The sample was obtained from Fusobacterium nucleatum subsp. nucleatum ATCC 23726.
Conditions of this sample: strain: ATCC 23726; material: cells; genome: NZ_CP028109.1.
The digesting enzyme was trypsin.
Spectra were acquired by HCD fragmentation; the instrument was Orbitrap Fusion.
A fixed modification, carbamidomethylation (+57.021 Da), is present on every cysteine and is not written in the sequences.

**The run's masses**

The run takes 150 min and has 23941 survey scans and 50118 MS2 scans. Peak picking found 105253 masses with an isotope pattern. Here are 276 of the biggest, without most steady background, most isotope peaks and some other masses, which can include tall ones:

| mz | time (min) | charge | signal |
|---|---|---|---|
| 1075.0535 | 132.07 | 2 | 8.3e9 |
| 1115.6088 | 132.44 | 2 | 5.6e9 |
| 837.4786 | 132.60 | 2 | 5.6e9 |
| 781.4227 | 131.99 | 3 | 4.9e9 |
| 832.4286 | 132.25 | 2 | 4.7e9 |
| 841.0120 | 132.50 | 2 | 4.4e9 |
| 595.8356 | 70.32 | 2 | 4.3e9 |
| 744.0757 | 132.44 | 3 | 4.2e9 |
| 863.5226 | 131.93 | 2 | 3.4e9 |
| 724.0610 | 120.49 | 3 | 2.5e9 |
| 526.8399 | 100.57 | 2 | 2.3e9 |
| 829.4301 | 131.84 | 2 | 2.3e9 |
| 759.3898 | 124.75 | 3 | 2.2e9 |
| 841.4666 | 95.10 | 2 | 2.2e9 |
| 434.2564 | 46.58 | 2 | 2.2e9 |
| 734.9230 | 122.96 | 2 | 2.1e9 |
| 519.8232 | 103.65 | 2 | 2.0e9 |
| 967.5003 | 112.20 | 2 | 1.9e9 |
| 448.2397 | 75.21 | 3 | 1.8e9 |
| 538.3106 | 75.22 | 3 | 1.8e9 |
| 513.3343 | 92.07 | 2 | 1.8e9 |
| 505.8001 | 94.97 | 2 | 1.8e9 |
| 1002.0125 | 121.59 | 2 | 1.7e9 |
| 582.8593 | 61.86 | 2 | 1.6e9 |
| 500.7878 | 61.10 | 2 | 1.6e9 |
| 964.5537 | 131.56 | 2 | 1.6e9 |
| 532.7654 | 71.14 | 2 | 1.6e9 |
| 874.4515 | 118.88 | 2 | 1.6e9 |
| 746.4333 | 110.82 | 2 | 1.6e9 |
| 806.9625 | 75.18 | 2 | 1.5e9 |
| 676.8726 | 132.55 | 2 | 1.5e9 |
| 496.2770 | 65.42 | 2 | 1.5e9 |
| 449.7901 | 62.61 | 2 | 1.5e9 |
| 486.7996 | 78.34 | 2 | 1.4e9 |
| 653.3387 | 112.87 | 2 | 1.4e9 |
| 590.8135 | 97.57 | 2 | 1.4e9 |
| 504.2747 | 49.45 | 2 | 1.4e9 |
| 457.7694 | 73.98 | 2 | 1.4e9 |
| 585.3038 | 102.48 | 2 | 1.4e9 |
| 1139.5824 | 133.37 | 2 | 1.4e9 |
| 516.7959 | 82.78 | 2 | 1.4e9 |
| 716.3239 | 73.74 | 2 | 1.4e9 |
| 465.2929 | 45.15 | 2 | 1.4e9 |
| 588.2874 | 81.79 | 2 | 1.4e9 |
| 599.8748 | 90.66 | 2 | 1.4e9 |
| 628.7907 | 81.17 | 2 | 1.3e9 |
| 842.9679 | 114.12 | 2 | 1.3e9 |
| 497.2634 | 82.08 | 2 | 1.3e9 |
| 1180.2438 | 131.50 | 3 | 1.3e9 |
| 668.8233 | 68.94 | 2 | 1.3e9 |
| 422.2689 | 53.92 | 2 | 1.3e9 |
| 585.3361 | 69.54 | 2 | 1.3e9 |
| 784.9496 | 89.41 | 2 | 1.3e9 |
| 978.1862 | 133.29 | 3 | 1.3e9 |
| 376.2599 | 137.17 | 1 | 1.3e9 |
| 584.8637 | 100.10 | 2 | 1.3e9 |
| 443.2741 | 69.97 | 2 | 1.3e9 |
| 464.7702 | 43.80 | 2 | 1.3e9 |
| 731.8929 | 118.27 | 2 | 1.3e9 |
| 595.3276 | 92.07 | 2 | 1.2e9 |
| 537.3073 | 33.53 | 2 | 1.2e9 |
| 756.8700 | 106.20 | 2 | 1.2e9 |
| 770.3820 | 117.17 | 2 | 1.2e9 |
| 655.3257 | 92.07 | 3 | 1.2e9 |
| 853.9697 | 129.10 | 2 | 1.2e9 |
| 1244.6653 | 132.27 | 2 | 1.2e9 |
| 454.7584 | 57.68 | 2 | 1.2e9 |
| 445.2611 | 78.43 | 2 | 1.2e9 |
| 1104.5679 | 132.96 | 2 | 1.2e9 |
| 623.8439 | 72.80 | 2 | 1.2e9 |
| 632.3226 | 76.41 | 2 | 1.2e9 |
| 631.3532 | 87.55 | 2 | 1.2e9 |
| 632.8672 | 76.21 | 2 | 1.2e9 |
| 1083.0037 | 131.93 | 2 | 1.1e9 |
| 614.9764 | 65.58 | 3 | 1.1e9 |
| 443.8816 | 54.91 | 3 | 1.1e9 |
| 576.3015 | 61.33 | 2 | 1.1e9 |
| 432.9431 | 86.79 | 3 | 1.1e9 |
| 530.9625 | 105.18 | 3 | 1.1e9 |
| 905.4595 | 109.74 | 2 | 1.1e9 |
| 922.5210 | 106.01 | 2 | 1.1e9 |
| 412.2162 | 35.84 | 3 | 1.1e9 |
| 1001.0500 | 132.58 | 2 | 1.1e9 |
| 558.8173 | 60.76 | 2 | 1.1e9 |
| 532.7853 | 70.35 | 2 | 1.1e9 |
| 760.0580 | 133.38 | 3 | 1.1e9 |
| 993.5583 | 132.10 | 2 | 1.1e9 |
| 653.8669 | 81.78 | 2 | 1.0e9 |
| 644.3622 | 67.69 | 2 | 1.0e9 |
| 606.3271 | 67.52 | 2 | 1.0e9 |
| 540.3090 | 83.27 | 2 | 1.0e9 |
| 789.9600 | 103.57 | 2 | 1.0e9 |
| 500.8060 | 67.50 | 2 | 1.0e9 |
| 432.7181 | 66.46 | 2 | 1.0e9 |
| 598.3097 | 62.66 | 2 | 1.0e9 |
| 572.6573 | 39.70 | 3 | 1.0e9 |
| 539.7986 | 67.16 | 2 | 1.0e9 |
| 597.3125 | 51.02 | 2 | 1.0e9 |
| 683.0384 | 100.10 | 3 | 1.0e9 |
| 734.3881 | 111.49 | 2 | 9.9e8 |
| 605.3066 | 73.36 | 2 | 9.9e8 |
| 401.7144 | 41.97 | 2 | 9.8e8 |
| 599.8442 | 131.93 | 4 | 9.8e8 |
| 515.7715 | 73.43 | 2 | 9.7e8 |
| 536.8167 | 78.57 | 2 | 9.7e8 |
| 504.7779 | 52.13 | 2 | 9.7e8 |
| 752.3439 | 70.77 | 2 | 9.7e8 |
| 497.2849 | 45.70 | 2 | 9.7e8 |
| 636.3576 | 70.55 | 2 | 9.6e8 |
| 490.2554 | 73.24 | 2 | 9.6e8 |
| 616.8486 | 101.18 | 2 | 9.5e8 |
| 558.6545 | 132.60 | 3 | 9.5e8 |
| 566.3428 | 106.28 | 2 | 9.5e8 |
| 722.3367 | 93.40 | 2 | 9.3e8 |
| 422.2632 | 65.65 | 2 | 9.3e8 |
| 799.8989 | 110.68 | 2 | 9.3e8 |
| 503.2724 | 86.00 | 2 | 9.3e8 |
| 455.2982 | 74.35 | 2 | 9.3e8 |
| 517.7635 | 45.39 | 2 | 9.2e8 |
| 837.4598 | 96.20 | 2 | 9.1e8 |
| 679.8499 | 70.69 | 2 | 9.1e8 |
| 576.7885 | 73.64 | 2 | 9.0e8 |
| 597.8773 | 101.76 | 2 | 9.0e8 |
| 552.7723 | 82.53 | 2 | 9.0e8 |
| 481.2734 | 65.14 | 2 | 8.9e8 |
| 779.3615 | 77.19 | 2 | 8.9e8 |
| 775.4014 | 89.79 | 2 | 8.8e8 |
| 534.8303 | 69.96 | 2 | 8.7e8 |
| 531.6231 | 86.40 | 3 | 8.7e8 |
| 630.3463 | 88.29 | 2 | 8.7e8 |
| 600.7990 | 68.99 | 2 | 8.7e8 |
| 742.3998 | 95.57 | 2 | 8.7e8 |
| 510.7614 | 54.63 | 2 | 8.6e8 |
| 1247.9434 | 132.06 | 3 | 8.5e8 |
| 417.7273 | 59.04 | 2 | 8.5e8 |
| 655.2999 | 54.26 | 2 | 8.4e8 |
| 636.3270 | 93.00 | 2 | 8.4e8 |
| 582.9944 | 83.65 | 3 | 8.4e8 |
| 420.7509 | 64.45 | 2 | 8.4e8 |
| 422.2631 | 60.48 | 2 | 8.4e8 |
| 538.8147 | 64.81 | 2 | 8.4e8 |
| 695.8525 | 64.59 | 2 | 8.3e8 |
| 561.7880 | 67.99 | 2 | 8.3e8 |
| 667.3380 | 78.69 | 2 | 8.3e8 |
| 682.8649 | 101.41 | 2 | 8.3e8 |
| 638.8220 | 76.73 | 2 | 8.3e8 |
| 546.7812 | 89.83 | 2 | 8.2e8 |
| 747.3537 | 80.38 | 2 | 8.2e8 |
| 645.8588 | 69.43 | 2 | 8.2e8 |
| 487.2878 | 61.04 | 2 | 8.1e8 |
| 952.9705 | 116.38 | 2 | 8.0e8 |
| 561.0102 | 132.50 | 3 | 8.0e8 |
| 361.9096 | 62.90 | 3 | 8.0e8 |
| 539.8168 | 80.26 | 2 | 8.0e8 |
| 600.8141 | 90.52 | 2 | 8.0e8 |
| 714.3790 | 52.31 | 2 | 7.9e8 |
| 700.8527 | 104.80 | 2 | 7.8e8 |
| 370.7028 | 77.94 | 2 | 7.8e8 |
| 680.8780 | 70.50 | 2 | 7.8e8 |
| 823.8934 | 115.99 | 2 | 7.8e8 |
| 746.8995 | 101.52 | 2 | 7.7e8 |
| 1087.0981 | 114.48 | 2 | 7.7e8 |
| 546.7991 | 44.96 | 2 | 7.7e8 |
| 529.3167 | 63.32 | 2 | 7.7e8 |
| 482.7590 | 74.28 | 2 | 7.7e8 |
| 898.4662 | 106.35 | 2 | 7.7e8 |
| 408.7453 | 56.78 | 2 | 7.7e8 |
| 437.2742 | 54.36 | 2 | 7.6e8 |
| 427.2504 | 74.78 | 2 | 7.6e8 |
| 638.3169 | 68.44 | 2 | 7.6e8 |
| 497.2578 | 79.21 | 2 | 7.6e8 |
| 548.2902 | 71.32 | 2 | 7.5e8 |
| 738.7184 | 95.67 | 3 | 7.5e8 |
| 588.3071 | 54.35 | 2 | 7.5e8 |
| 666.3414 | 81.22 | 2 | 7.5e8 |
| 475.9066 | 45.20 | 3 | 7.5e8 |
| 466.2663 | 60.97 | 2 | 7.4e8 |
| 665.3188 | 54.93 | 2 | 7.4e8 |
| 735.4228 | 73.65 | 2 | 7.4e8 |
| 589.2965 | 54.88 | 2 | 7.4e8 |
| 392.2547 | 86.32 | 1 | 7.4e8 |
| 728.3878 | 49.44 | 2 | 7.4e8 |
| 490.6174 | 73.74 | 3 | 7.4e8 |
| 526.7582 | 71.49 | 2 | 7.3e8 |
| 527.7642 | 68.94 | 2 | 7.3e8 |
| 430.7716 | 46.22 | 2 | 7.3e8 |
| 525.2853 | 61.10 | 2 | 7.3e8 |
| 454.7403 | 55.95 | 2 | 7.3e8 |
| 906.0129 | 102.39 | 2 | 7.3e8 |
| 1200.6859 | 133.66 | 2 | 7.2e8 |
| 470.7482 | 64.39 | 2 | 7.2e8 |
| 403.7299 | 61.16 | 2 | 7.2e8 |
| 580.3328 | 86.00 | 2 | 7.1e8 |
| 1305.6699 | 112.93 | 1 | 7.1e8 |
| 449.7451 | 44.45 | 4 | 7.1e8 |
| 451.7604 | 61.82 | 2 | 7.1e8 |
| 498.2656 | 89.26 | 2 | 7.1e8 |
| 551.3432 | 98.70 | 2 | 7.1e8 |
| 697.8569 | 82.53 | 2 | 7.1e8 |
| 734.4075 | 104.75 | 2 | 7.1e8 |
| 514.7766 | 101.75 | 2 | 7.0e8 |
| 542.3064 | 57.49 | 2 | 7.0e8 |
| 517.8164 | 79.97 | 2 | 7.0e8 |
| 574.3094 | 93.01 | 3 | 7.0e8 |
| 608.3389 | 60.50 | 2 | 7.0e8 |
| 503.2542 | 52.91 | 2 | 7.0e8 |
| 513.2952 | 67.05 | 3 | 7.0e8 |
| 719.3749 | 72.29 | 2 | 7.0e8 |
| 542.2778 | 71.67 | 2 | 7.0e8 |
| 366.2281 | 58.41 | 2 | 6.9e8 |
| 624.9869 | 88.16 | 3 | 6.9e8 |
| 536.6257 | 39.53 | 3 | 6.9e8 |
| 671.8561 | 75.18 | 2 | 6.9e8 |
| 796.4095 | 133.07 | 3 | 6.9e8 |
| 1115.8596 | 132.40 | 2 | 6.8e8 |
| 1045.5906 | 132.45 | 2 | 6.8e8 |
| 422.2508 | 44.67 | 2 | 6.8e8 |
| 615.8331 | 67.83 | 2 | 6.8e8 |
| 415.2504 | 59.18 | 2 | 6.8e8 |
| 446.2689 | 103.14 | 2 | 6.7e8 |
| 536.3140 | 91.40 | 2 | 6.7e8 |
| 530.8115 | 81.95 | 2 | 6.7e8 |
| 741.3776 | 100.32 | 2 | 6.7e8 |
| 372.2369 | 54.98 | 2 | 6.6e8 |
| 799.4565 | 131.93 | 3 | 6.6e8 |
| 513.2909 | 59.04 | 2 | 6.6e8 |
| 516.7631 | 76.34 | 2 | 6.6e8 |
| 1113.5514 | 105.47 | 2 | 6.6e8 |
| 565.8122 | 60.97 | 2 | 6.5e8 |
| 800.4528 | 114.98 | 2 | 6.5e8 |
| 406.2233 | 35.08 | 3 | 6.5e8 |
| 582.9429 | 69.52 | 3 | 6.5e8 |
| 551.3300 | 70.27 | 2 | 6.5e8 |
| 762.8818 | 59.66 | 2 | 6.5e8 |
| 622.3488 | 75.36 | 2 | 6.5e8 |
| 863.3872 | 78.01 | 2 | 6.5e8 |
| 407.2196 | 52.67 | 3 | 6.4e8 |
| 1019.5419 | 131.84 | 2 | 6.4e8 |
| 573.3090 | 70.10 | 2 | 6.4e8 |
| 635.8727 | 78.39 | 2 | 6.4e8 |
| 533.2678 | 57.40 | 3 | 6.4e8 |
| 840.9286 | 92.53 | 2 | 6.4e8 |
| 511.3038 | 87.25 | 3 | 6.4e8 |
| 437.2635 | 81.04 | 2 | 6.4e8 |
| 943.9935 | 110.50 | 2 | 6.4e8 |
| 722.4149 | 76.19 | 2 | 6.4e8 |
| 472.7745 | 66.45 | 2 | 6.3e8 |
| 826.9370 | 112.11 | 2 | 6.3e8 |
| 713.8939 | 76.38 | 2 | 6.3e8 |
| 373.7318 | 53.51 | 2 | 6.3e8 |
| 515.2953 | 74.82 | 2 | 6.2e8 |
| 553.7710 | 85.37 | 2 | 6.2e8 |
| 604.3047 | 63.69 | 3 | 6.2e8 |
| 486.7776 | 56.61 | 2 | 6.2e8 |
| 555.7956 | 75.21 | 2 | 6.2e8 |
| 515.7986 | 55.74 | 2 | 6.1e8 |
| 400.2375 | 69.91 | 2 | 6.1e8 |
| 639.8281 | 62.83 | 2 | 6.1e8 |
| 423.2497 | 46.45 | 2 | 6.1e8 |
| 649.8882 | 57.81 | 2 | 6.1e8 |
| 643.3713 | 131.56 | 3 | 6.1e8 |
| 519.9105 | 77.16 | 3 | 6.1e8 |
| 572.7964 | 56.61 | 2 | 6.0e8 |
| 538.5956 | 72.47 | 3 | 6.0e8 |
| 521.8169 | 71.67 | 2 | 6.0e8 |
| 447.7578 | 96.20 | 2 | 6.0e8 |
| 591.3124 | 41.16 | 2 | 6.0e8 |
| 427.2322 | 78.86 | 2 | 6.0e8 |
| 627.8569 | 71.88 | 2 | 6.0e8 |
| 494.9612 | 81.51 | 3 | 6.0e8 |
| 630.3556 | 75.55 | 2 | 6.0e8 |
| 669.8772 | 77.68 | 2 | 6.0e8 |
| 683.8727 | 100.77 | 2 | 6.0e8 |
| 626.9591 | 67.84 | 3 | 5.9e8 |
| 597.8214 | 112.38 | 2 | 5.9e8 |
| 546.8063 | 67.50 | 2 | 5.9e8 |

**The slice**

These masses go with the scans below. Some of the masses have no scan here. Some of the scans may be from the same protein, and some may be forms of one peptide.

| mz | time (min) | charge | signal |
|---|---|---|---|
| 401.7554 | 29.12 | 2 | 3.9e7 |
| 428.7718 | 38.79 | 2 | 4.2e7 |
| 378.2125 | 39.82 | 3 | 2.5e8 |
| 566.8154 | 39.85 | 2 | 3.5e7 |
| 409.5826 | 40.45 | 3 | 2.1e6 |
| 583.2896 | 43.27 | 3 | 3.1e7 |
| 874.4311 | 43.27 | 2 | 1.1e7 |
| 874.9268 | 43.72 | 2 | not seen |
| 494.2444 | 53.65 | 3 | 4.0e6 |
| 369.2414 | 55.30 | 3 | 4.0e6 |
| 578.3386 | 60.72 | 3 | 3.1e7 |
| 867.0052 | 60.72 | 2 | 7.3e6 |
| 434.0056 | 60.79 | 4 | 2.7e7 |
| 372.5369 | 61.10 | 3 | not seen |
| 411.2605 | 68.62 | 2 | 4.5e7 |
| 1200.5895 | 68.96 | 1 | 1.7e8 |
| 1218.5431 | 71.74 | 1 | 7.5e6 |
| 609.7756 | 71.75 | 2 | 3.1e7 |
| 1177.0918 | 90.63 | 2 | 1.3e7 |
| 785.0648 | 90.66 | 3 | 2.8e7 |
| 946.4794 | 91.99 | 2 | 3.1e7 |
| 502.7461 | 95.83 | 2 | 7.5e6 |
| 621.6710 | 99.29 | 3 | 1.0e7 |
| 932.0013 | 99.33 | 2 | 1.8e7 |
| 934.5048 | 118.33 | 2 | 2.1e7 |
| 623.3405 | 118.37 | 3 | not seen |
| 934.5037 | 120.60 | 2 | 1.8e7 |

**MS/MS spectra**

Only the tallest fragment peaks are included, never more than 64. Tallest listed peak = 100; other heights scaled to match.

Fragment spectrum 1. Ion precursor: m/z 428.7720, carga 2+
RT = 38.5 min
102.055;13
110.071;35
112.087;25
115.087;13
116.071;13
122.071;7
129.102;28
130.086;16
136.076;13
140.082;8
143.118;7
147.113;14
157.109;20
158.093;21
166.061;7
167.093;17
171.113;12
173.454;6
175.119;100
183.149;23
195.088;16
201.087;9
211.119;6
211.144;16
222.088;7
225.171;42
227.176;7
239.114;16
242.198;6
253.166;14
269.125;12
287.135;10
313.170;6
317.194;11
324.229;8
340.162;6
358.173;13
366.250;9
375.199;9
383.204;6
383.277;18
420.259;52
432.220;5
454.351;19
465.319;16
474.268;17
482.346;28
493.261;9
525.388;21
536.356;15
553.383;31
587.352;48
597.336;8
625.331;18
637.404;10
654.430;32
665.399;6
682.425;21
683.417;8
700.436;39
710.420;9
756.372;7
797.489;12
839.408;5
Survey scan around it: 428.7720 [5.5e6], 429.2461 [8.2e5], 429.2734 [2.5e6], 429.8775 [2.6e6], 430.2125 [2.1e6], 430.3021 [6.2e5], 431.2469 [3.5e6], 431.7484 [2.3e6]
Peptide: RILVAER 0.99
Fragment ions: imm. E at 102.055; imm. R-NH3 at 112.087; int(VA-CO) at 143.118; y1-H2O at 157.109; y1-NH3 at 158.093; int(VA) at 171.113; y1 at 175.119; int(AE) at 201.087; int(IL) at 227.176; a2 at 242.198; b2-NH3 at 253.166; y2-NH3 at 287.135; y3-NH3 at 358.173; b3-NH3 at 366.250; y3 at 375.199; b3 at 383.277; precursor-NH3^2+ at 420.259; a4 at 454.351; b4-NH3 at 465.319; y4 at 474.268; b4 at 482.346; a5 at 525.388; b5-NH3 at 536.356; b5 at 553.383; y5 at 587.352; a6 at 654.430; b6-NH3 at 665.399; b6 at 682.425; y6 at 700.436

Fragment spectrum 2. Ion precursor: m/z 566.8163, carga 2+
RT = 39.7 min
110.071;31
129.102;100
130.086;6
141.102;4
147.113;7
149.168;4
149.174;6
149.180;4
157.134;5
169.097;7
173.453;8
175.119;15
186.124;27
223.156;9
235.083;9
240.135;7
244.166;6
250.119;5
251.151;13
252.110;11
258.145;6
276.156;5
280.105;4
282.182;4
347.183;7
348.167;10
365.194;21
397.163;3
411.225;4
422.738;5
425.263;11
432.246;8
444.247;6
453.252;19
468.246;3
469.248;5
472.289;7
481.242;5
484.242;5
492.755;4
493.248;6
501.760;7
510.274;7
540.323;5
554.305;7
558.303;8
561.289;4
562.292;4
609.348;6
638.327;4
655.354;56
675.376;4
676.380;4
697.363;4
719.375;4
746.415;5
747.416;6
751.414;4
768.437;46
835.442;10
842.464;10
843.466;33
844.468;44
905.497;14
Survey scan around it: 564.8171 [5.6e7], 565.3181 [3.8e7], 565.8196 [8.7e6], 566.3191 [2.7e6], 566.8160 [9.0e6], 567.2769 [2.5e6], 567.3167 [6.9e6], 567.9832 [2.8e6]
Peptide: INHLTEHLR 0.99
Fragment ions: imm. H at 110.071; y1 at 175.119; b3-H2O at 347.183; b3-NH3 at 348.167; b3 at 365.194; y3 at 425.263; y7-H2O^2+ at 444.247; y7^2+ at 453.252; int(HLTE) at 481.242; y8-NH3^2+ at 501.760; y8^2+ at 510.274; y4 at 554.305; precursor-NH3^2+ at 558.303; y5-NH3 at 638.327; y5 at 655.354; y6-NH3 at 751.414; y6 at 768.437; y7 at 905.497

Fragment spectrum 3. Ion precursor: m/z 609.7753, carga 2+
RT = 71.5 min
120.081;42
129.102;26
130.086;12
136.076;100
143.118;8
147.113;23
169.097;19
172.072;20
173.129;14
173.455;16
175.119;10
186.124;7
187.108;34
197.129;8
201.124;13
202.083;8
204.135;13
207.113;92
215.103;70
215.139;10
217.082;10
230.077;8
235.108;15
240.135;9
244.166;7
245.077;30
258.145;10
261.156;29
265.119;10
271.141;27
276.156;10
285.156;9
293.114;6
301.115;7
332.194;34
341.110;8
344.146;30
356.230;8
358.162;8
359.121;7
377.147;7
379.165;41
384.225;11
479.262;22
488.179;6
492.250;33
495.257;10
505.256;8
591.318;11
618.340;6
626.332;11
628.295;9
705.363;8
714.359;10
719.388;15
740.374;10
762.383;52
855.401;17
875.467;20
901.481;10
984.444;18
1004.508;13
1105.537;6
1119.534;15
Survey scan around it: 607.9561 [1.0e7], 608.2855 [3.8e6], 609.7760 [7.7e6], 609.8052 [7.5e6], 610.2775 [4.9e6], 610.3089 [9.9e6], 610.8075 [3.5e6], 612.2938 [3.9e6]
Peptide: AYEDNFFAGGK 0.99
Fragment ions: imm. F at 120.081; y1-H2O at 129.102; y1-NH3 at 130.086; imm. Y at 136.076; y1 at 147.113; y2-H2O at 186.124; y2-NH3 at 187.108; int(DN-CO) at 202.083; y2 at 204.135; a2 at 207.113; int(ED-CO) at 217.082; int(DN) at 230.077; b2 at 235.108; y5^2+ at 240.135; int(ED) at 245.077; y3 at 261.156; int(YE-CO) at 265.119; int(YE) at 293.114; y4 at 332.194; int(EDN-H2O) at 341.110; int(EDN) at 359.121; int(DNF) at 377.147; y5 at 479.262; y6 at 626.332; y7 at 740.374; y8 at 855.401; y9 at 984.444

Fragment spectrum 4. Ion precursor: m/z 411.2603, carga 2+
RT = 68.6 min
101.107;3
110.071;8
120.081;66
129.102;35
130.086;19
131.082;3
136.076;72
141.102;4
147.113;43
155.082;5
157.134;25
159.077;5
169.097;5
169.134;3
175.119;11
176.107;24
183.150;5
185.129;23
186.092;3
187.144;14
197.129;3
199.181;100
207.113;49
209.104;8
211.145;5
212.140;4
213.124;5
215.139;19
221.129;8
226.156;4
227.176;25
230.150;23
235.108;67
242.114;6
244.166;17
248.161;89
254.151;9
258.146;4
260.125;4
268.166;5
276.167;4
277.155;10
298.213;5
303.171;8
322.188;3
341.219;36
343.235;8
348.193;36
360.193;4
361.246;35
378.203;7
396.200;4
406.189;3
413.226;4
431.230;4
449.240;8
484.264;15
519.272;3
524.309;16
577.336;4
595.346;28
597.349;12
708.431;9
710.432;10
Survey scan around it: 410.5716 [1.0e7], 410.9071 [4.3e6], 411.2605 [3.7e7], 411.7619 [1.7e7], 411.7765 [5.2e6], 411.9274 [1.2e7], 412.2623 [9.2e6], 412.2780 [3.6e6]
Peptide: LLAYLTK 0.70; else IIAYLTK 0.30
Fragment ions (top candidate): imm. K at 101.107; y1-H2O at 129.102; y1-NH3 at 130.086; imm. Y at 136.076; y1 at 147.113; int(LA-CO) at 157.134; int(LA) at 185.129; int(LT-CO) at 187.144; int(LT-H2O) at 197.129; a2 at 199.181; int(AY-CO) at 207.113; int(LT) at 215.139; b2 at 227.176; y2-H2O at 230.150; int(AY) at 235.108; y2 at 248.161; int(YL) at 277.155; b3 at 298.213; y3-H2O at 343.235; int(LAY) at 348.193; int(YLT-H2O) at 360.193; y3 at 361.246; int(YLT) at 378.203; int(AYLT) at 449.240; y4 at 524.309; y5-H2O at 577.336; y5 at 595.346; y6 at 708.431

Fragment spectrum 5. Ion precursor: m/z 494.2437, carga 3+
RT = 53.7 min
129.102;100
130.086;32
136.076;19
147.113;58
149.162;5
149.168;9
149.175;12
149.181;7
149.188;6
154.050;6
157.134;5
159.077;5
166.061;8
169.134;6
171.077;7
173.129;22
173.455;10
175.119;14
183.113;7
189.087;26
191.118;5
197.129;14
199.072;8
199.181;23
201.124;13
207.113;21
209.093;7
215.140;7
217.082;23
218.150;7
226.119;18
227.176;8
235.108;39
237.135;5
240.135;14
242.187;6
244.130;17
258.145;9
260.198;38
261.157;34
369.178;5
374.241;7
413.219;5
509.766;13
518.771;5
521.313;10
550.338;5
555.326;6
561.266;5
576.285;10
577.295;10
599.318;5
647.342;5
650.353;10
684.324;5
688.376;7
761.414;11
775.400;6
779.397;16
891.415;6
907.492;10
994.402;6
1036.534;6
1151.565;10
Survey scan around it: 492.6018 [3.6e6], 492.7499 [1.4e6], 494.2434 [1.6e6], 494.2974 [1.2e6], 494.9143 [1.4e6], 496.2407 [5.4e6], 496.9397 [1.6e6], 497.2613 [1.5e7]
Peptide: ISEN[+0.9840]EKEEFLNK 0.99
Fragment ions: y1-H2O at 129.102; y1-NH3 at 130.086; y1 at 147.113; a2 at 173.129; b2-H2O at 183.113; b2 at 201.124; y2-NH3 at 244.130; y2 at 261.157; y3 at 374.241; y8-H2O^2+ at 509.766; y8^2+ at 518.771; y4 at 521.313; y9^2+ at 576.285; y5 at 650.353; y11^2+ at 684.324; y6 at 779.397; y7 at 907.492; y8 at 1036.534; y9 at 1151.565

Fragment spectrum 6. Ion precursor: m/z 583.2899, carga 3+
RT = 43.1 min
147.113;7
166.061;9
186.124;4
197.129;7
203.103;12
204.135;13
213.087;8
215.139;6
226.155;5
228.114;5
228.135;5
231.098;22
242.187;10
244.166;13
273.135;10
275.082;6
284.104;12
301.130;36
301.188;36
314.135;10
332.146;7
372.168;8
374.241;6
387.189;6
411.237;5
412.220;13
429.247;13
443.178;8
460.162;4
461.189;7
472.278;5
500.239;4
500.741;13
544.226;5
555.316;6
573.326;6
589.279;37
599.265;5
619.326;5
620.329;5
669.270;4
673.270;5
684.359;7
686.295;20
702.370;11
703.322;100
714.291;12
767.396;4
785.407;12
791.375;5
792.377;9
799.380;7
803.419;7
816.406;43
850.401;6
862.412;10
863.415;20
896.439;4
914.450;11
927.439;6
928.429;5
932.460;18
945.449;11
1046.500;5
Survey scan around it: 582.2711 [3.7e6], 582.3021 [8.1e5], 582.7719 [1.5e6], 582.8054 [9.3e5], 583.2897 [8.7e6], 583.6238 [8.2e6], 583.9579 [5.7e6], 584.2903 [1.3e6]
Peptide: LKTETETEINCQGPK 0.99
Fragment ions: y1 at 147.113; int(TE-CO) at 203.103; int(TE-H2O) at 213.087; y2-H2O at 226.155; int(IN) at 228.135; int(TE) at 231.098; b2 at 242.187; y2 at 244.166; int(NC) at 275.082; y3 at 301.188; int(TET-H2O) at 314.135; int(TET) at 332.146; y4-H2O at 411.237; y4-NH3 at 412.220; y4 at 429.247; int(NCQG) at 460.162; int(TETE) at 461.189; b4 at 472.278; b5-H2O at 555.316; b5 at 573.326; y5 at 589.279; b6-H2O at 684.359; y6-NH3 at 686.295; b6 at 702.370; y6 at 703.322; b7-H2O at 785.407; b14-H2O^2+ at 792.377; y7-NH3 at 799.380; b7 at 803.419; y7 at 816.406; b8-H2O at 914.450; y8-H2O at 927.439; y8-NH3 at 928.429; b8 at 932.460; y8 at 945.449; y9 at 1046.500

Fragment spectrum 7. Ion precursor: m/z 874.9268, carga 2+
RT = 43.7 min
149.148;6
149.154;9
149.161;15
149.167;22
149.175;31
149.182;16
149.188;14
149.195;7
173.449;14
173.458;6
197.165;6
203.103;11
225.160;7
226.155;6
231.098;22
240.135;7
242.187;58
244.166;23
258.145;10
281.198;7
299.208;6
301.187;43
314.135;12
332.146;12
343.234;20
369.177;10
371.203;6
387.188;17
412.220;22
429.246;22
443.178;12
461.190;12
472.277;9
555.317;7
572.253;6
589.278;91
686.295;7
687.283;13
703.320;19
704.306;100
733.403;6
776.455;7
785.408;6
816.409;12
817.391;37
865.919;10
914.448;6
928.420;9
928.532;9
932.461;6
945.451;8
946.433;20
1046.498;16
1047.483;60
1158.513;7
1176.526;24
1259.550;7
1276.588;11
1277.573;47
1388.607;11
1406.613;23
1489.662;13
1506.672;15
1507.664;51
Against scan 6, the neutral mass is about 0.99 Da heavier. Shared peaks include scan 6's b2, b4, b8, y2, y3, y4 and y5. Shifted by that mass: that scan's y6 to 704.306, y7 to 817.391, y8 to 946.433, y9 to 1047.483.
Peptide: LKTETETEIN[+0.9840]CQGPK 0.98
Fragment ions: int(TE-CO) at 203.103; b2-NH3 at 225.160; y2-H2O at 226.155; int(TE) at 231.098; b2 at 242.187; y2 at 244.166; y3 at 301.187; int(TET-H2O) at 314.135; int(TET) at 332.146; b3 at 343.234; y4-NH3 at 412.220; y4 at 429.246; int(TETE) at 461.190; b4 at 472.277; b5-H2O at 555.317; y5-NH3 at 572.253; y5 at 589.278; y6-NH3 at 687.283; y6 at 704.306; b7-H2O at 785.408; y7 at 817.391; precursor-H2O^2+ at 865.919; b8-H2O at 914.448; y8-H2O at 928.420; b8 at 932.461; y8 at 946.433; y9 at 1047.483; y10-H2O at 1158.513; y10 at 1176.526; y11-H2O at 1259.550; y11 at 1277.573; y12-H2O at 1388.607; y12 at 1406.613; y13-H2O at 1489.662; y13 at 1507.664

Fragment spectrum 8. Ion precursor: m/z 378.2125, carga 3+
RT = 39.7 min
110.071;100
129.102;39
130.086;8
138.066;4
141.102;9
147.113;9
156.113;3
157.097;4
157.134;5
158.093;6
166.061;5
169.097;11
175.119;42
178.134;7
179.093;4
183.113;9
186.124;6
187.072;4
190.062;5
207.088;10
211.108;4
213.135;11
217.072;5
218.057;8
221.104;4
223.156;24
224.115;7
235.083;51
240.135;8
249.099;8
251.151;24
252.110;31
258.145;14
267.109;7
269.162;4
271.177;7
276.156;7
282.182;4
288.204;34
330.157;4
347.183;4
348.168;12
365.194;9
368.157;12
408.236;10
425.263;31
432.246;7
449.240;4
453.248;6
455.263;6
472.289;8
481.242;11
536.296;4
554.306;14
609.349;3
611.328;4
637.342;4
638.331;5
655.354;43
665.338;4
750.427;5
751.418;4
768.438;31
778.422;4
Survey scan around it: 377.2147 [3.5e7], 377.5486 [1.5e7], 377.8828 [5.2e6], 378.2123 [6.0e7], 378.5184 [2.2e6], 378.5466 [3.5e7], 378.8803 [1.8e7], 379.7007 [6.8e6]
The same neutral mass as scan 2, at another charge and at about the same time. The peaks in common include scan 2's b3, y1, y3, y4, y5, y6 and y7^2+.
Peptide: INHLTEHLR 0.99
Fragment ions: imm. H at 110.071; y1-NH3 at 158.093; y1 at 175.119; b2-NH3 at 211.108; y3^2+ at 213.135; int(HL-CO) at 223.156; int(NH-CO) at 224.115; int(EH-H2O) at 249.099; int(HL) at 251.151; int(NH) at 252.110; int(EH) at 267.109; y2-NH3 at 271.177; y2 at 288.204; b3-H2O at 347.183; b3-NH3 at 348.168; b3 at 365.194; int(TEH) at 368.157; y3-NH3 at 408.236; y3 at 425.263; y7^2+ at 453.248; int(HLTE) at 481.242; y4-H2O at 536.296; y4 at 554.306; y5-H2O at 637.342; y5-NH3 at 638.331; y5 at 655.354; y6-H2O at 750.427; y6-NH3 at 751.418; y6 at 768.438

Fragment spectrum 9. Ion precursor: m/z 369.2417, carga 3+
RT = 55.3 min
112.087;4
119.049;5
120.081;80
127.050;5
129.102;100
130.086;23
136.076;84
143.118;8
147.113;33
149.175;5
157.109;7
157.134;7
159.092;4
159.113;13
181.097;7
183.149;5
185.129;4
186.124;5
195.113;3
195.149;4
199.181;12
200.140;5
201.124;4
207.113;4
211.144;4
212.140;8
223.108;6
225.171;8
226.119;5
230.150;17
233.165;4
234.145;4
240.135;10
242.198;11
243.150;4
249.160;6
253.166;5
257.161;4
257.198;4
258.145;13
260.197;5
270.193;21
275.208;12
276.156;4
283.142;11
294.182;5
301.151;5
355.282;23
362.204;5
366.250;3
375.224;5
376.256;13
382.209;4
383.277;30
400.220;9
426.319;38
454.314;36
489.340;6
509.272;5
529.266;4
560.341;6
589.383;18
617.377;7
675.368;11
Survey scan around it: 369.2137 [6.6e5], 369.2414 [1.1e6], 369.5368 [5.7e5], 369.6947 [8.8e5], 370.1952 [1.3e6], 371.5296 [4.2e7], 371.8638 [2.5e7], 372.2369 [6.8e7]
Peptide: RLLAYLTKK 0.99
Fragment ions: imm. R-NH3 at 112.087; y1-H2O at 129.102; y1-NH3 at 130.086; imm. Y at 136.076; y1 at 147.113; a2 at 242.198; b2-NH3 at 253.166; y2-H2O at 257.198; b2 at 270.193; y2 at 275.208; a3 at 355.282; b3-NH3 at 366.250; y3 at 376.256; b3 at 383.277; a4 at 426.319; b4 at 454.314; y4 at 489.340; a5 at 589.383; b5 at 617.377

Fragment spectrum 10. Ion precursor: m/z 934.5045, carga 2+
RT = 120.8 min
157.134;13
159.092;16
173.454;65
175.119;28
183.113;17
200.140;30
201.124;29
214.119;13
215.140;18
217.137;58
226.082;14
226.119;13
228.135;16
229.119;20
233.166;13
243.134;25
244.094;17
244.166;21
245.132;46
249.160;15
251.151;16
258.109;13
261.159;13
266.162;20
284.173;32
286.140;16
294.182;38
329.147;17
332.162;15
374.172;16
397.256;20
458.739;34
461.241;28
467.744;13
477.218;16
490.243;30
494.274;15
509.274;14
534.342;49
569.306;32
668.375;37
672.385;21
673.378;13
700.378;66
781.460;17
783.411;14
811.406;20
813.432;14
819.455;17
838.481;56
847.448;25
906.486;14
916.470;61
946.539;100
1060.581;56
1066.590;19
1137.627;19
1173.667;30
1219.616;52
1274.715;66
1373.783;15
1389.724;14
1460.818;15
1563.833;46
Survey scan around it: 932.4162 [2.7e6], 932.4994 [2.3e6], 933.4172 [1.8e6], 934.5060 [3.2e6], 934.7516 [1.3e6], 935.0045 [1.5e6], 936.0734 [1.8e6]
Peptide: MIYSVTLNPSIDFIVR 0.99
Fragment ions: y1 at 175.119; a2 at 217.137; b2 at 245.132; b4-H2O at 477.218; y4 at 534.342; y8 at 946.539; y9 at 1060.581; y10 at 1173.667; y11 at 1274.715; y12 at 1373.783; y13 at 1460.818

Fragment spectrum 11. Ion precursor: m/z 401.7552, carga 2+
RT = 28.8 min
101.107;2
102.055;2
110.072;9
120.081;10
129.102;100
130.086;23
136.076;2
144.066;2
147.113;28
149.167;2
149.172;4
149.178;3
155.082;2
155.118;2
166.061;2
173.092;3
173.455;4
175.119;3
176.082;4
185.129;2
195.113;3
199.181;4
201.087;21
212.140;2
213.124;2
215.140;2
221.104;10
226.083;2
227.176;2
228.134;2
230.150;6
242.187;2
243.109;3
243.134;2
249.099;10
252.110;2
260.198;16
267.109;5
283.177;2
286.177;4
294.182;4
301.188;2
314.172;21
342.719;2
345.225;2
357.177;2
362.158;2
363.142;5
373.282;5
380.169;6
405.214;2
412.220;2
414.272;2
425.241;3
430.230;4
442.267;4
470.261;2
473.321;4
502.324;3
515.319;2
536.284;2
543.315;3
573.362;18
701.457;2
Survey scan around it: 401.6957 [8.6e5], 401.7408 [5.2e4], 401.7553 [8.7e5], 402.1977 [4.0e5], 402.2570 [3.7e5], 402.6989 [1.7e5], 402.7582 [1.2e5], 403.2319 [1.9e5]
Peptide: TKAEIIK 0.50; else TKAEILK 0.50
Fragment ions (top candidate): imm. K at 101.107; imm. E at 102.055; y1-H2O at 129.102; y1-NH3 at 130.086; y1 at 147.113; b2-H2O at 212.140; b2-NH3 at 213.124; b2 at 230.150; y2-H2O at 242.187; y2 at 260.198; b3-H2O at 283.177; b3 at 301.188; int(AEI) at 314.172; y6-NH3^2+ at 342.719; y3 at 373.282; b4-H2O at 412.220; b4 at 430.230; int(KAEI) at 442.267; y4 at 502.324; a5 at 515.319; b5 at 543.315; y5 at 573.362; y6 at 701.457

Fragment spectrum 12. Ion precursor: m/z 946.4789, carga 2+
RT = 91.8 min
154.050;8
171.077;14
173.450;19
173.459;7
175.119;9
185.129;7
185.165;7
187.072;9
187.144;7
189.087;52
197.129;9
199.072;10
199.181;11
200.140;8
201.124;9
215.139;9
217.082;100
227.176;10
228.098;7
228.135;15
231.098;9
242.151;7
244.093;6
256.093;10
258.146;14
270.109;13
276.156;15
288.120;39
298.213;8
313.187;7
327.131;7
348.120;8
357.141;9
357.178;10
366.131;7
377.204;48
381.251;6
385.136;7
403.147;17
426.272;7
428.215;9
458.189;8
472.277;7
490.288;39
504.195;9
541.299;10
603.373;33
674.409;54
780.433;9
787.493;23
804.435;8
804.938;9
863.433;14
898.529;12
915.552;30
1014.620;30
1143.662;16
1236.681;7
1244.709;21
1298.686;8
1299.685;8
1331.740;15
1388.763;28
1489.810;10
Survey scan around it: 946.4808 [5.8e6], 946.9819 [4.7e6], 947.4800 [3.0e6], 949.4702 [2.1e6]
Peptide: SEADTGSTEVQIALLTEK 0.99
Fragment ions: int(IA) at 185.129; int(AD) at 187.072; int(LT-CO) at 187.144; a2 at 189.087; int(LT-H2O) at 197.129; b2-H2O at 199.072; int(LL-CO) at 199.181; int(VQ-CO) at 200.140; int(LT) at 215.139; b2 at 217.082; int(LL) at 227.176; int(VQ) at 228.135; int(TE) at 231.098; int(QI) at 242.151; y2-H2O at 258.146; b3-H2O at 270.109; y2 at 276.156; b3 at 288.120; int(IAL) at 298.213; int(QIA) at 313.187; int(EVQ) at 357.178; y3 at 377.204; b4-H2O at 385.136; b4 at 403.147; int(QIAL) at 426.272; y4-H2O at 472.277; y4 at 490.288; b5 at 504.195; y5 at 603.373; y6 at 674.409; y7 at 787.493; y8-NH3 at 898.529; y8 at 915.552; y9 at 1014.620; y10 at 1143.662; y11 at 1244.709; y12 at 1331.740; y13 at 1388.763; y14 at 1489.810

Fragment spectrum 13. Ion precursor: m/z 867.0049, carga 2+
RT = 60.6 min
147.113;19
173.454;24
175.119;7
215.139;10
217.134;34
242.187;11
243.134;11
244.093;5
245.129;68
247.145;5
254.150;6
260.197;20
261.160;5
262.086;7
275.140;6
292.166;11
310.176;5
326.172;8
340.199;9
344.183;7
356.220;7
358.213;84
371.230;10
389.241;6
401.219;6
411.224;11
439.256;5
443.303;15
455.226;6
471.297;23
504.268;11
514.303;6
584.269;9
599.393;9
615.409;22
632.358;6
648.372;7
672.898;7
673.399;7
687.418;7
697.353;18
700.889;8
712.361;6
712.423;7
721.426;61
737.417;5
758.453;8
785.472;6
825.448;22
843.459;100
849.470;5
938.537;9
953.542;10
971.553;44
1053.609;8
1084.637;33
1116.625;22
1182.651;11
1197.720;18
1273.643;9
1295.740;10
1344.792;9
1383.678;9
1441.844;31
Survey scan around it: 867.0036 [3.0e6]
Peptide: YKPFLIKPNKDELK 0.99
Fragment ions: y1 at 147.113; int(EL-CO) at 215.139; int(PF-CO) at 217.134; y2-H2O at 242.187; int(EL) at 243.134; int(PF) at 245.129; y2 at 260.197; int(FL) at 261.160; b2-NH3 at 275.140; b2 at 292.166; int(KPN) at 340.199; int(PFL) at 358.213; y3-H2O at 371.230; y3 at 389.241; int(PNKD) at 455.226; int(PFLI) at 471.297; y4 at 504.268; int(PNKDE) at 584.269; int(PFLIK) at 599.393; y5 at 632.358; int(PNKDEL) at 697.353; y12-H2O^2+ at 712.423; y12^2+ at 721.426; b12^2+ at 737.417; y13^2+ at 785.472; y7-H2O at 825.448; y7 at 843.459; y8-H2O at 953.542; y8 at 971.553; y9 at 1084.637; y10 at 1197.720; y12 at 1441.844

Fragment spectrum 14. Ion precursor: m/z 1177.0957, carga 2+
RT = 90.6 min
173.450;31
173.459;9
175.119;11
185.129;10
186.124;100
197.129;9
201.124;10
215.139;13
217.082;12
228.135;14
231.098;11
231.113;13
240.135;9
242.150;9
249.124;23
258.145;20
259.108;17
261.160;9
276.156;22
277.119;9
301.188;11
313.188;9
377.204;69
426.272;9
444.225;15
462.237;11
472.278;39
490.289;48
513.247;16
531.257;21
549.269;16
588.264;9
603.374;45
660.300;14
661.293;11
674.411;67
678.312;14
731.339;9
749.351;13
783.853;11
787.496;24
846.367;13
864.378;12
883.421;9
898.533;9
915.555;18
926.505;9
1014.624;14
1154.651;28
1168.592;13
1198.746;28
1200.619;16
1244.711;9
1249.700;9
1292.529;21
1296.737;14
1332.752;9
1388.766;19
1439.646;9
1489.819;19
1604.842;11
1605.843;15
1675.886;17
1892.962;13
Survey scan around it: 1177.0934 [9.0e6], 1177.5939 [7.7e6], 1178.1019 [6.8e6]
Compared with scan 12, the neutral mass is about 461.23 Da heavier. The peaks in common include scan 12's y5, y6, y7, y8, y9, y11, y13 and y14. Moved by the same mass: that scan's b2 to 678.312 (b6 here), b3 to 749.351 (b7 here), b4 to 864.378 (b8 here).
Peptide: EFGKSEADTGSTEVQIALLTEK 0.99
Fragment ions: int(IA) at 185.129; int(GK) at 186.124; int(LT-H2O) at 197.129; int(LT) at 215.139; int(SE) at 217.082; int(VQ) at 228.135; int(TE) at 231.098; int(QI) at 242.150; a2 at 249.124; y2-H2O at 258.145; b2-H2O at 259.108; y2 at 276.156; b2 at 277.119; int(QIA) at 313.188; y3 at 377.204; int(QIAL) at 426.272; b4-H2O at 444.225; b4 at 462.237; y4-H2O at 472.278; y4 at 490.289; b5-H2O at 531.257; b5 at 549.269; y5 at 603.374; b6-H2O at 660.300; y6 at 674.411; b6 at 678.312; b7-H2O at 731.339; b7 at 749.351; b15^2+ at 783.853; y7 at 787.496; b8-H2O at 846.367; b8 at 864.378; y8-NH3 at 898.533; y8 at 915.555; y9 at 1014.624; precursor-NH3^2+ at 1168.592; y11 at 1244.711; y13 at 1388.766; y14 at 1489.819; y15 at 1604.842; y15 13C at 1605.843; y16 at 1675.886

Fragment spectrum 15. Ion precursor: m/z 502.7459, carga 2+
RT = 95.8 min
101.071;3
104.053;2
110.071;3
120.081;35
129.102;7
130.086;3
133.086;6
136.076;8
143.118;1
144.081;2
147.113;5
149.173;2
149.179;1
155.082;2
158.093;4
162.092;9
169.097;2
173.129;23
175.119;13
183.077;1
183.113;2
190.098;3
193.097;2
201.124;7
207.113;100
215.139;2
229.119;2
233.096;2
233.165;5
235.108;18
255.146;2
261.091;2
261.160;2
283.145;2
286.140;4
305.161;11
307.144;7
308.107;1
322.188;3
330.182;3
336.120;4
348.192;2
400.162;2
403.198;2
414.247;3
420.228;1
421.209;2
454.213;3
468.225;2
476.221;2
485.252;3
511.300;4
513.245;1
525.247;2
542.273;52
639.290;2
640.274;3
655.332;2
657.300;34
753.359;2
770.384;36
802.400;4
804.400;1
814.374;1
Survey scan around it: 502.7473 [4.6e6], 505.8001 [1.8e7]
Peptide: SFLDGYFR 0.99
Fragment ions: imm. F at 120.081; imm. Y at 136.076; y1-NH3 at 158.093; y1 at 175.119; int(LD-CO) at 201.124; a2 at 207.113; int(LD) at 229.119; int(FL-CO) at 233.165; b2 at 235.108; int(FL) at 261.160; int(LDG) at 286.140; y2-NH3 at 305.161; y2 at 322.188; b3-H2O at 330.182; int(DGY) at 336.120; b3 at 348.192; y3-NH3 at 468.225; y3 at 485.252; y4-NH3 at 525.247; y4 at 542.273; y5-H2O at 639.290; y5-NH3 at 640.274; y5 at 657.300; y6-NH3 at 753.359; y6 at 770.384

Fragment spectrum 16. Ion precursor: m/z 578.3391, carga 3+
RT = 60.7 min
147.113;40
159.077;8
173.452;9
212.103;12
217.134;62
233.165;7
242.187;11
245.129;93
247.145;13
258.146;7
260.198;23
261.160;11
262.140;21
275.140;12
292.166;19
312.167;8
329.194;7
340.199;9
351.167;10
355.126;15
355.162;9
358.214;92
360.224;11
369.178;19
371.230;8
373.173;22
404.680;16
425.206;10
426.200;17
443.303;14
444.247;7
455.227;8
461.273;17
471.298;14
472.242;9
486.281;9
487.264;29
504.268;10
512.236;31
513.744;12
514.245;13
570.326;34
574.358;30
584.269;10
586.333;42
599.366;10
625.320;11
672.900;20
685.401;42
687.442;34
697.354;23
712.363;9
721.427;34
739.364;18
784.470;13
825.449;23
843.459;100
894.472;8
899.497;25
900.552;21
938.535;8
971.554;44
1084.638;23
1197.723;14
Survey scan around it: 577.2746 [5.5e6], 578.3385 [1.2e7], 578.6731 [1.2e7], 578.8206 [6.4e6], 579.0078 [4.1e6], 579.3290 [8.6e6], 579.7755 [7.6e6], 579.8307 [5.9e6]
Same neutral mass as scan 13, in a different charge state and at about the same time. Recurring here: scan 13's y1, y2, y4, y7, y8, y9, y10 and y12^2+.
Peptide: YKPFLIKPNKDELK 0.99
Fragment ions: y1 at 147.113; y2-H2O at 242.187; y2 at 260.198; b2-NH3 at 275.140; b2 at 292.166; int(KPN) at 340.199; int(PFL) at 358.214; y3-H2O at 371.230; int(PNKD) at 455.227; int(PFLI) at 471.298; y8^2+ at 486.281; y4 at 504.268; int(PNKDE) at 584.269; y10^2+ at 599.366; int(PNKDEL) at 697.354; y12^2+ at 721.427; y7-H2O at 825.449; y7 at 843.459; y8 at 971.554; y9 at 1084.638; y10 at 1197.723
Another precursor seems to contribute: TGVDVVVGTPGR [z=2] - b2 at 159.077; b3 at 258.146; y3 at 329.194; b4 at 373.173; b5 at 472.242; y5 at 487.264; y6 at 586.333; y7 at 685.401; y8 at 784.470; y9 at 899.497

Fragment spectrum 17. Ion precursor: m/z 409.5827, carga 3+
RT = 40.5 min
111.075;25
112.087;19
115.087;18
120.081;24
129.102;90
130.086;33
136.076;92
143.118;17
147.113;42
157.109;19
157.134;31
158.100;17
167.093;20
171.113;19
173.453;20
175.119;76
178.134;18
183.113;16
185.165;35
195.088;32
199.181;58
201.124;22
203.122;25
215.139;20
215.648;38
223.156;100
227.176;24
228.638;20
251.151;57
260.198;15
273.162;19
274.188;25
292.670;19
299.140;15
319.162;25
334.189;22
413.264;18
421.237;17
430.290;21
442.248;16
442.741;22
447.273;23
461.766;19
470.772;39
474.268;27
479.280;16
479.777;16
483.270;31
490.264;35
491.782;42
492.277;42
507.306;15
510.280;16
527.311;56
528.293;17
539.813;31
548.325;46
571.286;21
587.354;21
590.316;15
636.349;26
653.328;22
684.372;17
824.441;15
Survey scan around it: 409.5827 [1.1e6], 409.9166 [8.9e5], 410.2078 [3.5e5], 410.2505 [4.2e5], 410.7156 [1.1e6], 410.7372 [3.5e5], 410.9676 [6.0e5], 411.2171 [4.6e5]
Peptide: ILVAERN[+0.9840]RVR 0.75; else RGHKIFLDLK 0.05
Fragment ions (top candidate): imm. R-NH3 at 112.087; y1-H2O at 157.109; y1 at 175.119; a2 at 199.181; y3^2+ at 215.648; b2 at 227.176; y4^2+ at 273.162; y2 at 274.188; y3-NH3 at 413.264; y3 at 430.290; y7-H2O^2+ at 442.248; y7-NH3^2+ at 442.741; y8-H2O^2+ at 491.782; y8-NH3^2+ at 492.277; y4-NH3 at 528.293; y9-H2O^2+ at 548.325

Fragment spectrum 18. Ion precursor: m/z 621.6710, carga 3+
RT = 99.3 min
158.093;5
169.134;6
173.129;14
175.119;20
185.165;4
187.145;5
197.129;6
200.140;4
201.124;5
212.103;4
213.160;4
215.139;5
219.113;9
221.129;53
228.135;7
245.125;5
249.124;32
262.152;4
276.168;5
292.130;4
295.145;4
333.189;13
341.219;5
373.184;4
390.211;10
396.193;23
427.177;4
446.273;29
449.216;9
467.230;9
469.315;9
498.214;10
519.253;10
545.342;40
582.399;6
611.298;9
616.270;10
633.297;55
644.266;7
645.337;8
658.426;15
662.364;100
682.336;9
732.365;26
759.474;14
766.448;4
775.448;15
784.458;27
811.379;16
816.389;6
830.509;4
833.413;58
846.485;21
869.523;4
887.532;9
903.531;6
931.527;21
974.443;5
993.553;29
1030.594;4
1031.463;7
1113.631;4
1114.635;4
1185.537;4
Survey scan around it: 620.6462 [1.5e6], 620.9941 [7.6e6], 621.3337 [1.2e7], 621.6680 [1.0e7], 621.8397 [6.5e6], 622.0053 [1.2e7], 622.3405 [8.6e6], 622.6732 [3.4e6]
Peptide: KLNILSDFVTVNENTR 0.99
Fragment ions: y1-NH3 at 158.093; y1 at 175.119; y2 at 276.168; int(LNI) at 341.219; y3-NH3 at 373.184; y3 at 390.211; b4 at 469.315; y4 at 519.253; b5 at 582.399; y5-NH3 at 616.270; y5 at 633.297; y6 at 732.365; b7-H2O at 766.448; b7 at 784.458; y7-NH3 at 816.389; y7 at 833.413; a8 at 903.531; b8 at 931.527; b9 at 1030.594; b10-H2O at 1113.631; b10-H2O 13C at 1114.635
Another precursor seems to contribute: AMSHALAEYGATLVLASR [z=3] - y2 at 262.152; y3 at 333.189; b4 at 427.177; y4 at 446.273; b5 at 498.214; y5 at 545.342; b6 at 611.298; y6 at 658.426; b7 at 682.336; y7 at 759.474; b8 at 811.379; y8 at 830.509; y9 at 887.532; b9 at 974.443; b10 at 1031.463

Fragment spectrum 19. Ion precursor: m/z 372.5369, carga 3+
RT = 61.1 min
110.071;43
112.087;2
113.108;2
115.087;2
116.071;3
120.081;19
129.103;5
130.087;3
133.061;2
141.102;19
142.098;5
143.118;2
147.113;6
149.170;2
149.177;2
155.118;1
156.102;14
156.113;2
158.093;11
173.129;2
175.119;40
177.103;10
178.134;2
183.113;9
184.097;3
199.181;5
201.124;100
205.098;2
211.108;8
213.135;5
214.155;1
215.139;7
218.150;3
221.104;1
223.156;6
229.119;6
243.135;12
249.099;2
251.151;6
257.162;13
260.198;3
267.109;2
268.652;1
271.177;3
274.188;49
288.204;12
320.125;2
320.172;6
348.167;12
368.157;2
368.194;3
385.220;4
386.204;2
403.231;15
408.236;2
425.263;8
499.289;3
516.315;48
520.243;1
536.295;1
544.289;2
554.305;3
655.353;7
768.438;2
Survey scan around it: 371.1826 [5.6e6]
Relative to scan 8, this peptide measures about 17.03 Da lighter. Shared peaks include that scan's y1, y2, y3, y3^2+, y4, y5 and y6. Moved by the same mass: scan 8's b3 to 348.167.
Peptide: IN[-17.0265]HLTEHLR 0.70
Fragment ions: imm. H at 110.071; imm. R-NH3 at 112.087; y1-NH3 at 158.093; y1 at 175.119; a2 at 183.113; b2 at 211.108; y3^2+ at 213.135; y4-H2O^2+ at 268.652; y2-NH3 at 271.177; y2 at 288.204; a3 at 320.172; b3 at 348.167; int(TEH) at 368.157; y3-NH3 at 408.236; y3 at 425.263; y4-H2O at 536.295; b5-H2O at 544.289; y4 at 554.305; y5 at 655.353; y6 at 768.438

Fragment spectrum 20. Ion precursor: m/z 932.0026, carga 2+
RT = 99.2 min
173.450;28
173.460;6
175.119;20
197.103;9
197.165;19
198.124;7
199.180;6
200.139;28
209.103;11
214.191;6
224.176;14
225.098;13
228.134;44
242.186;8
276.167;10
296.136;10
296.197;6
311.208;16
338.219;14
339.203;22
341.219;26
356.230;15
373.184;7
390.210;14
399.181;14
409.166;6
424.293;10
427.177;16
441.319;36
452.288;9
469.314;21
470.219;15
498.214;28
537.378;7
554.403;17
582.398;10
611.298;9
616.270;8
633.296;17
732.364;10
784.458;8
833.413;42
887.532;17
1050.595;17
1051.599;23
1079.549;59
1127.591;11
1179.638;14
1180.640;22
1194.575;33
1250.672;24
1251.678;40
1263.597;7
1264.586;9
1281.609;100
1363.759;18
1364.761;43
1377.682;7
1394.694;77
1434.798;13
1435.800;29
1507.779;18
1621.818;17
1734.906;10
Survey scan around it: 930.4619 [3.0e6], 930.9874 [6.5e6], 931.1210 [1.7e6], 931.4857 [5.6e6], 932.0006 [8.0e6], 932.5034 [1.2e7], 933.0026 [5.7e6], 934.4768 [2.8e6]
The same neutral mass as scan 18, in a different charge state and at about the same time. The peaks in common include scan 18's b5, b7, y1, y2, y3, y5, y6 and y7.
Peptide: KLNILSDFVTVNENTR 0.99
Fragment ions: y1 at 175.119; int(LN-CO) at 200.139; a2 at 214.191; b2-H2O at 224.176; int(LN) at 228.134; b2 at 242.186; y2 at 276.167; b3-H2O at 338.219; b3-NH3 at 339.203; int(LNI) at 341.219; b3 at 356.230; y3-NH3 at 373.184; y3 at 390.210; a4 at 441.319; b4-NH3 at 452.288; b4 at 469.314; a5 at 554.403; b5 at 582.398; y5-NH3 at 616.270; y5 at 633.296; y6 at 732.364; b7 at 784.458; y7 at 833.413; y9 at 1079.549; y10 at 1194.575; y11-H2O at 1263.597; y11-NH3 at 1264.586; y11 at 1281.609; y12 at 1394.694; y13 at 1507.779; y14 at 1621.818; y15 at 1734.906

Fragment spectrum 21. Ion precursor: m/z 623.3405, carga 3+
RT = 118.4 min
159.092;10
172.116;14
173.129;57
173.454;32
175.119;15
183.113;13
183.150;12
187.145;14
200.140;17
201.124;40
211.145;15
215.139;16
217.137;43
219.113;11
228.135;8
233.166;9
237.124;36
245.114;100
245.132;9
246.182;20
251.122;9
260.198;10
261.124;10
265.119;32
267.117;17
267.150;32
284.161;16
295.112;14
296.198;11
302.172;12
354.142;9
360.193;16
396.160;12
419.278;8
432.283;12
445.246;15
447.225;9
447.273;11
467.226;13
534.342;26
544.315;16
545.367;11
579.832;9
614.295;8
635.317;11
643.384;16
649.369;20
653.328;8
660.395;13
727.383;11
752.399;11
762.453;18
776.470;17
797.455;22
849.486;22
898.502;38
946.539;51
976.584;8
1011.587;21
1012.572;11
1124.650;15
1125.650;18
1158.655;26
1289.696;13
The same neutral mass as scan 10, at another charge, but 2 min earlier. Recurring here: that scan's b2, y1, y4 and y8.
Peptide: MIYSVTLNPSIDFIVR 0.90
Fragment ions: y1 at 175.119; a2 at 217.137; b2 at 245.132; y4 at 534.342; y5 at 649.369; y6 at 762.453; y7 at 849.486; y8 at 946.539
Another precursor seems to contribute: LSLTYMFITHDLSVVK [z=3] - b2 at 201.124; y2 at 246.182; y4 at 432.283; y5 at 545.367; y6 at 660.395; y7 at 797.455; y8 at 898.502; y9 at 1011.587; y10 at 1158.655; y11 at 1289.696

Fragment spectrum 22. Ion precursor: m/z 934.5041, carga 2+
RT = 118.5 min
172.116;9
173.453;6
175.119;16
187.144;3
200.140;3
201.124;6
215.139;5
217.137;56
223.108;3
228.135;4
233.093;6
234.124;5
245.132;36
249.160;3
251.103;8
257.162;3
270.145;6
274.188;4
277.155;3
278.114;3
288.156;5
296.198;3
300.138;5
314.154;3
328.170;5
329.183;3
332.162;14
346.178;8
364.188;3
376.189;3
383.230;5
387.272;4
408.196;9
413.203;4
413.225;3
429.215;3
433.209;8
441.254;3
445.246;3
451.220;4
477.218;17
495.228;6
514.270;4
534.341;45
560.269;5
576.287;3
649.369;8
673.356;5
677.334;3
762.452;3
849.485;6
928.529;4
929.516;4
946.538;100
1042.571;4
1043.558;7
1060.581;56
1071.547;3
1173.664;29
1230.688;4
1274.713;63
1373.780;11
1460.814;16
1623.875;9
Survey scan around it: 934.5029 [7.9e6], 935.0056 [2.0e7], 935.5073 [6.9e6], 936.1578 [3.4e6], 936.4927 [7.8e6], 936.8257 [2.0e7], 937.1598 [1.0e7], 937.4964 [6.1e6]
The same precursor as scan 10, but 2 min earlier. Shared peaks include that scan's y1, y4, y8, y9, y10, y11, y12 and y13.
Peptide: MIYSVTLNPSIDFIVR 0.99
Fragment ions: y1 at 175.119; int(TL-CO) at 187.144; int(LN-CO) at 200.140; int(VT) at 201.124; int(TL) at 215.139; a2 at 217.137; int(YS-CO) at 223.108; int(LN) at 228.135; int(YS-H2O) at 233.093; b2 at 245.132; int(IY-CO) at 249.160; int(YS) at 251.103; y2-NH3 at 257.162; int(SVT-H2O) at 270.145; y2 at 274.188; int(IY) at 277.155; int(SVT) at 288.156; int(TLN) at 329.183; int(IYS-H2O) at 346.178; int(IYS) at 364.188; int(IDF) at 376.189; y3 at 387.272; b3 at 408.196; int(PSID) at 413.203; int(YSVT) at 451.220; b4-H2O at 477.218; b4 at 495.228; y4 at 534.341; int(PSIDF) at 560.269; b5-H2O at 576.287; y5 at 649.369; int(PSIDFI) at 673.356; b6-H2O at 677.334; y6 at 762.452; y7 at 849.485; y8-H2O at 928.529; y8-NH3 at 929.516; y8 at 946.538; y9-H2O at 1042.571; y9-NH3 at 1043.558; y9 at 1060.581; y10 at 1173.664; y11 at 1274.713; y12 at 1373.780; y13 at 1460.814; y14 at 1623.875

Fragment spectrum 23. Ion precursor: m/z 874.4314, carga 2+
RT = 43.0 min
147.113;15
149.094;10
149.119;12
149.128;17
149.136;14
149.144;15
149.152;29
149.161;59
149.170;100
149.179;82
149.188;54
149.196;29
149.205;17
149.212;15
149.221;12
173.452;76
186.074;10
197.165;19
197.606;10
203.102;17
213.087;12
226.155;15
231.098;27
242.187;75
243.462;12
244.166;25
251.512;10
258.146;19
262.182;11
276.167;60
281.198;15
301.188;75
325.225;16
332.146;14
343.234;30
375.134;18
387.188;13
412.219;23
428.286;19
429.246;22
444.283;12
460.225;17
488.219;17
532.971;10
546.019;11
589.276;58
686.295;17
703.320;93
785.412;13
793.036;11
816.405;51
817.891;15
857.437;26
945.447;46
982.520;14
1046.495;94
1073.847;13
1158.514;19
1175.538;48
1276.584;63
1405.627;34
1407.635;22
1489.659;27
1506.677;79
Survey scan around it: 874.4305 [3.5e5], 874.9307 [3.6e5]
Same neutral mass as scan 6, at another charge and at about the same time. Recurring here: that scan's y2, y3, y4, y5, y6, y7, y8 and y9.
Peptide: LKTETETEINCQGPK 0.99
Fragment ions: y1 at 147.113; int(TE-CO) at 203.102; int(TE-H2O) at 213.087; y2-H2O at 226.155; int(TE) at 231.098; b2 at 242.187; y2 at 244.166; y3 at 301.188; b3-H2O at 325.225; int(TET) at 332.146; b3 at 343.234; y4-NH3 at 412.219; y4 at 429.246; y5 at 589.276; y6-NH3 at 686.295; y6 at 703.320; b7-H2O at 785.412; y7 at 816.405; y14^2+ at 817.891; y8 at 945.447; y9 at 1046.495; y10-NH3 at 1158.514; y10 at 1175.538; y11 at 1276.584; y12 at 1405.627; y13-NH3 at 1489.659; y13 at 1506.677

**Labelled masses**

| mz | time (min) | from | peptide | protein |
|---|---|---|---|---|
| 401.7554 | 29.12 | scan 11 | TKAEIIK (I or L uncertain) | rpsO |
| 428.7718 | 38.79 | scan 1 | RILVAER | rpsT |
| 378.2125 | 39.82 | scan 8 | INHLTEHLR | rpsO |
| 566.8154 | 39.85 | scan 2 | INHLTEHLR | rpsO |
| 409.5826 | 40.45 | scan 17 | ILVAERN[+0.9840]RVR (uncertain) | rpsT, if the peptide is right |
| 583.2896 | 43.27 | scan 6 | LKTETETEINCQGPK | pfkB |
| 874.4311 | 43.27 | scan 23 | LKTETETEINCQGPK | pfkB |
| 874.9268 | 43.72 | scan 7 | LKTETETEIN[+0.9840]CQGPK | pfkB |
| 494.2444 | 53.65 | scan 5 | ISEN[+0.9840]EKEEFLNK | pfkB |
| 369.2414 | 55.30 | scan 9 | RLLAYLTKK | rpsO |
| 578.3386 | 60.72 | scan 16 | YKPFLIKPNKDELK | pfkB |
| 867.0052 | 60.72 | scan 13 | YKPFLIKPNKDELK | pfkB |
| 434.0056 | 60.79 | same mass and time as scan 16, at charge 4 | YKPFLIKPNKDELK | pfkB |
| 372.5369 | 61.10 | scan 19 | IN[-17.0265]HLTEHLR (uncertain) | rpsO, if the peptide is right |
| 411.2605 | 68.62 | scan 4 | LLAYLTK (I or L uncertain) | rpsO |
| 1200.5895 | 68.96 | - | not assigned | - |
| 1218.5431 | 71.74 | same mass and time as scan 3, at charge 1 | AYEDNFFAGGK | pfkB |
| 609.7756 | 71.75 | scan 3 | AYEDNFFAGGK | pfkB |
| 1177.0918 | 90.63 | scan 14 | EFGKSEADTGSTEVQIALLTEK | rpsO |
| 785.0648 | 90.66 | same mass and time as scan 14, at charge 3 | EFGKSEADTGSTEVQIALLTEK | rpsO |
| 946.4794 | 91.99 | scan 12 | SEADTGSTEVQIALLTEK | rpsO |
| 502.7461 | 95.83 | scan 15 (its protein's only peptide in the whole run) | SFLDGYFR | yieG (rests on one peptide) |
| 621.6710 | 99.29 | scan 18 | KLNILSDFVTVNENTR | pfkB |
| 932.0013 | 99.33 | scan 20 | KLNILSDFVTVNENTR | pfkB |
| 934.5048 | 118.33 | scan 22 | MIYSVTLNPSIDFIVR | pfkB |
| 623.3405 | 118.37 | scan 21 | MIYSVTLNPSIDFIVR | pfkB |
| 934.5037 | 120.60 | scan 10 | MIYSVTLNPSIDFIVR | pfkB |

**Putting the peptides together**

- Scans 2, 4, 8, 9, 11, 12 and 14: 6 peptides of Small ribosomal subunit protein uS15 (rpsO, Q8RHN4). These scans cover residues 3-40 and 61-69 of its 85 residues. Scan 19 may belong here too.
- Scans 3, 5, 6, 7, 10, 13, 16, 18, 20, 21, 22 and 23: 6 peptides of 1-phosphofructokinase (pfkB, D5RB97). These scans cover residues 6-21, 33-43, 78-93, 98-124 and 178-191 of its 314 residues.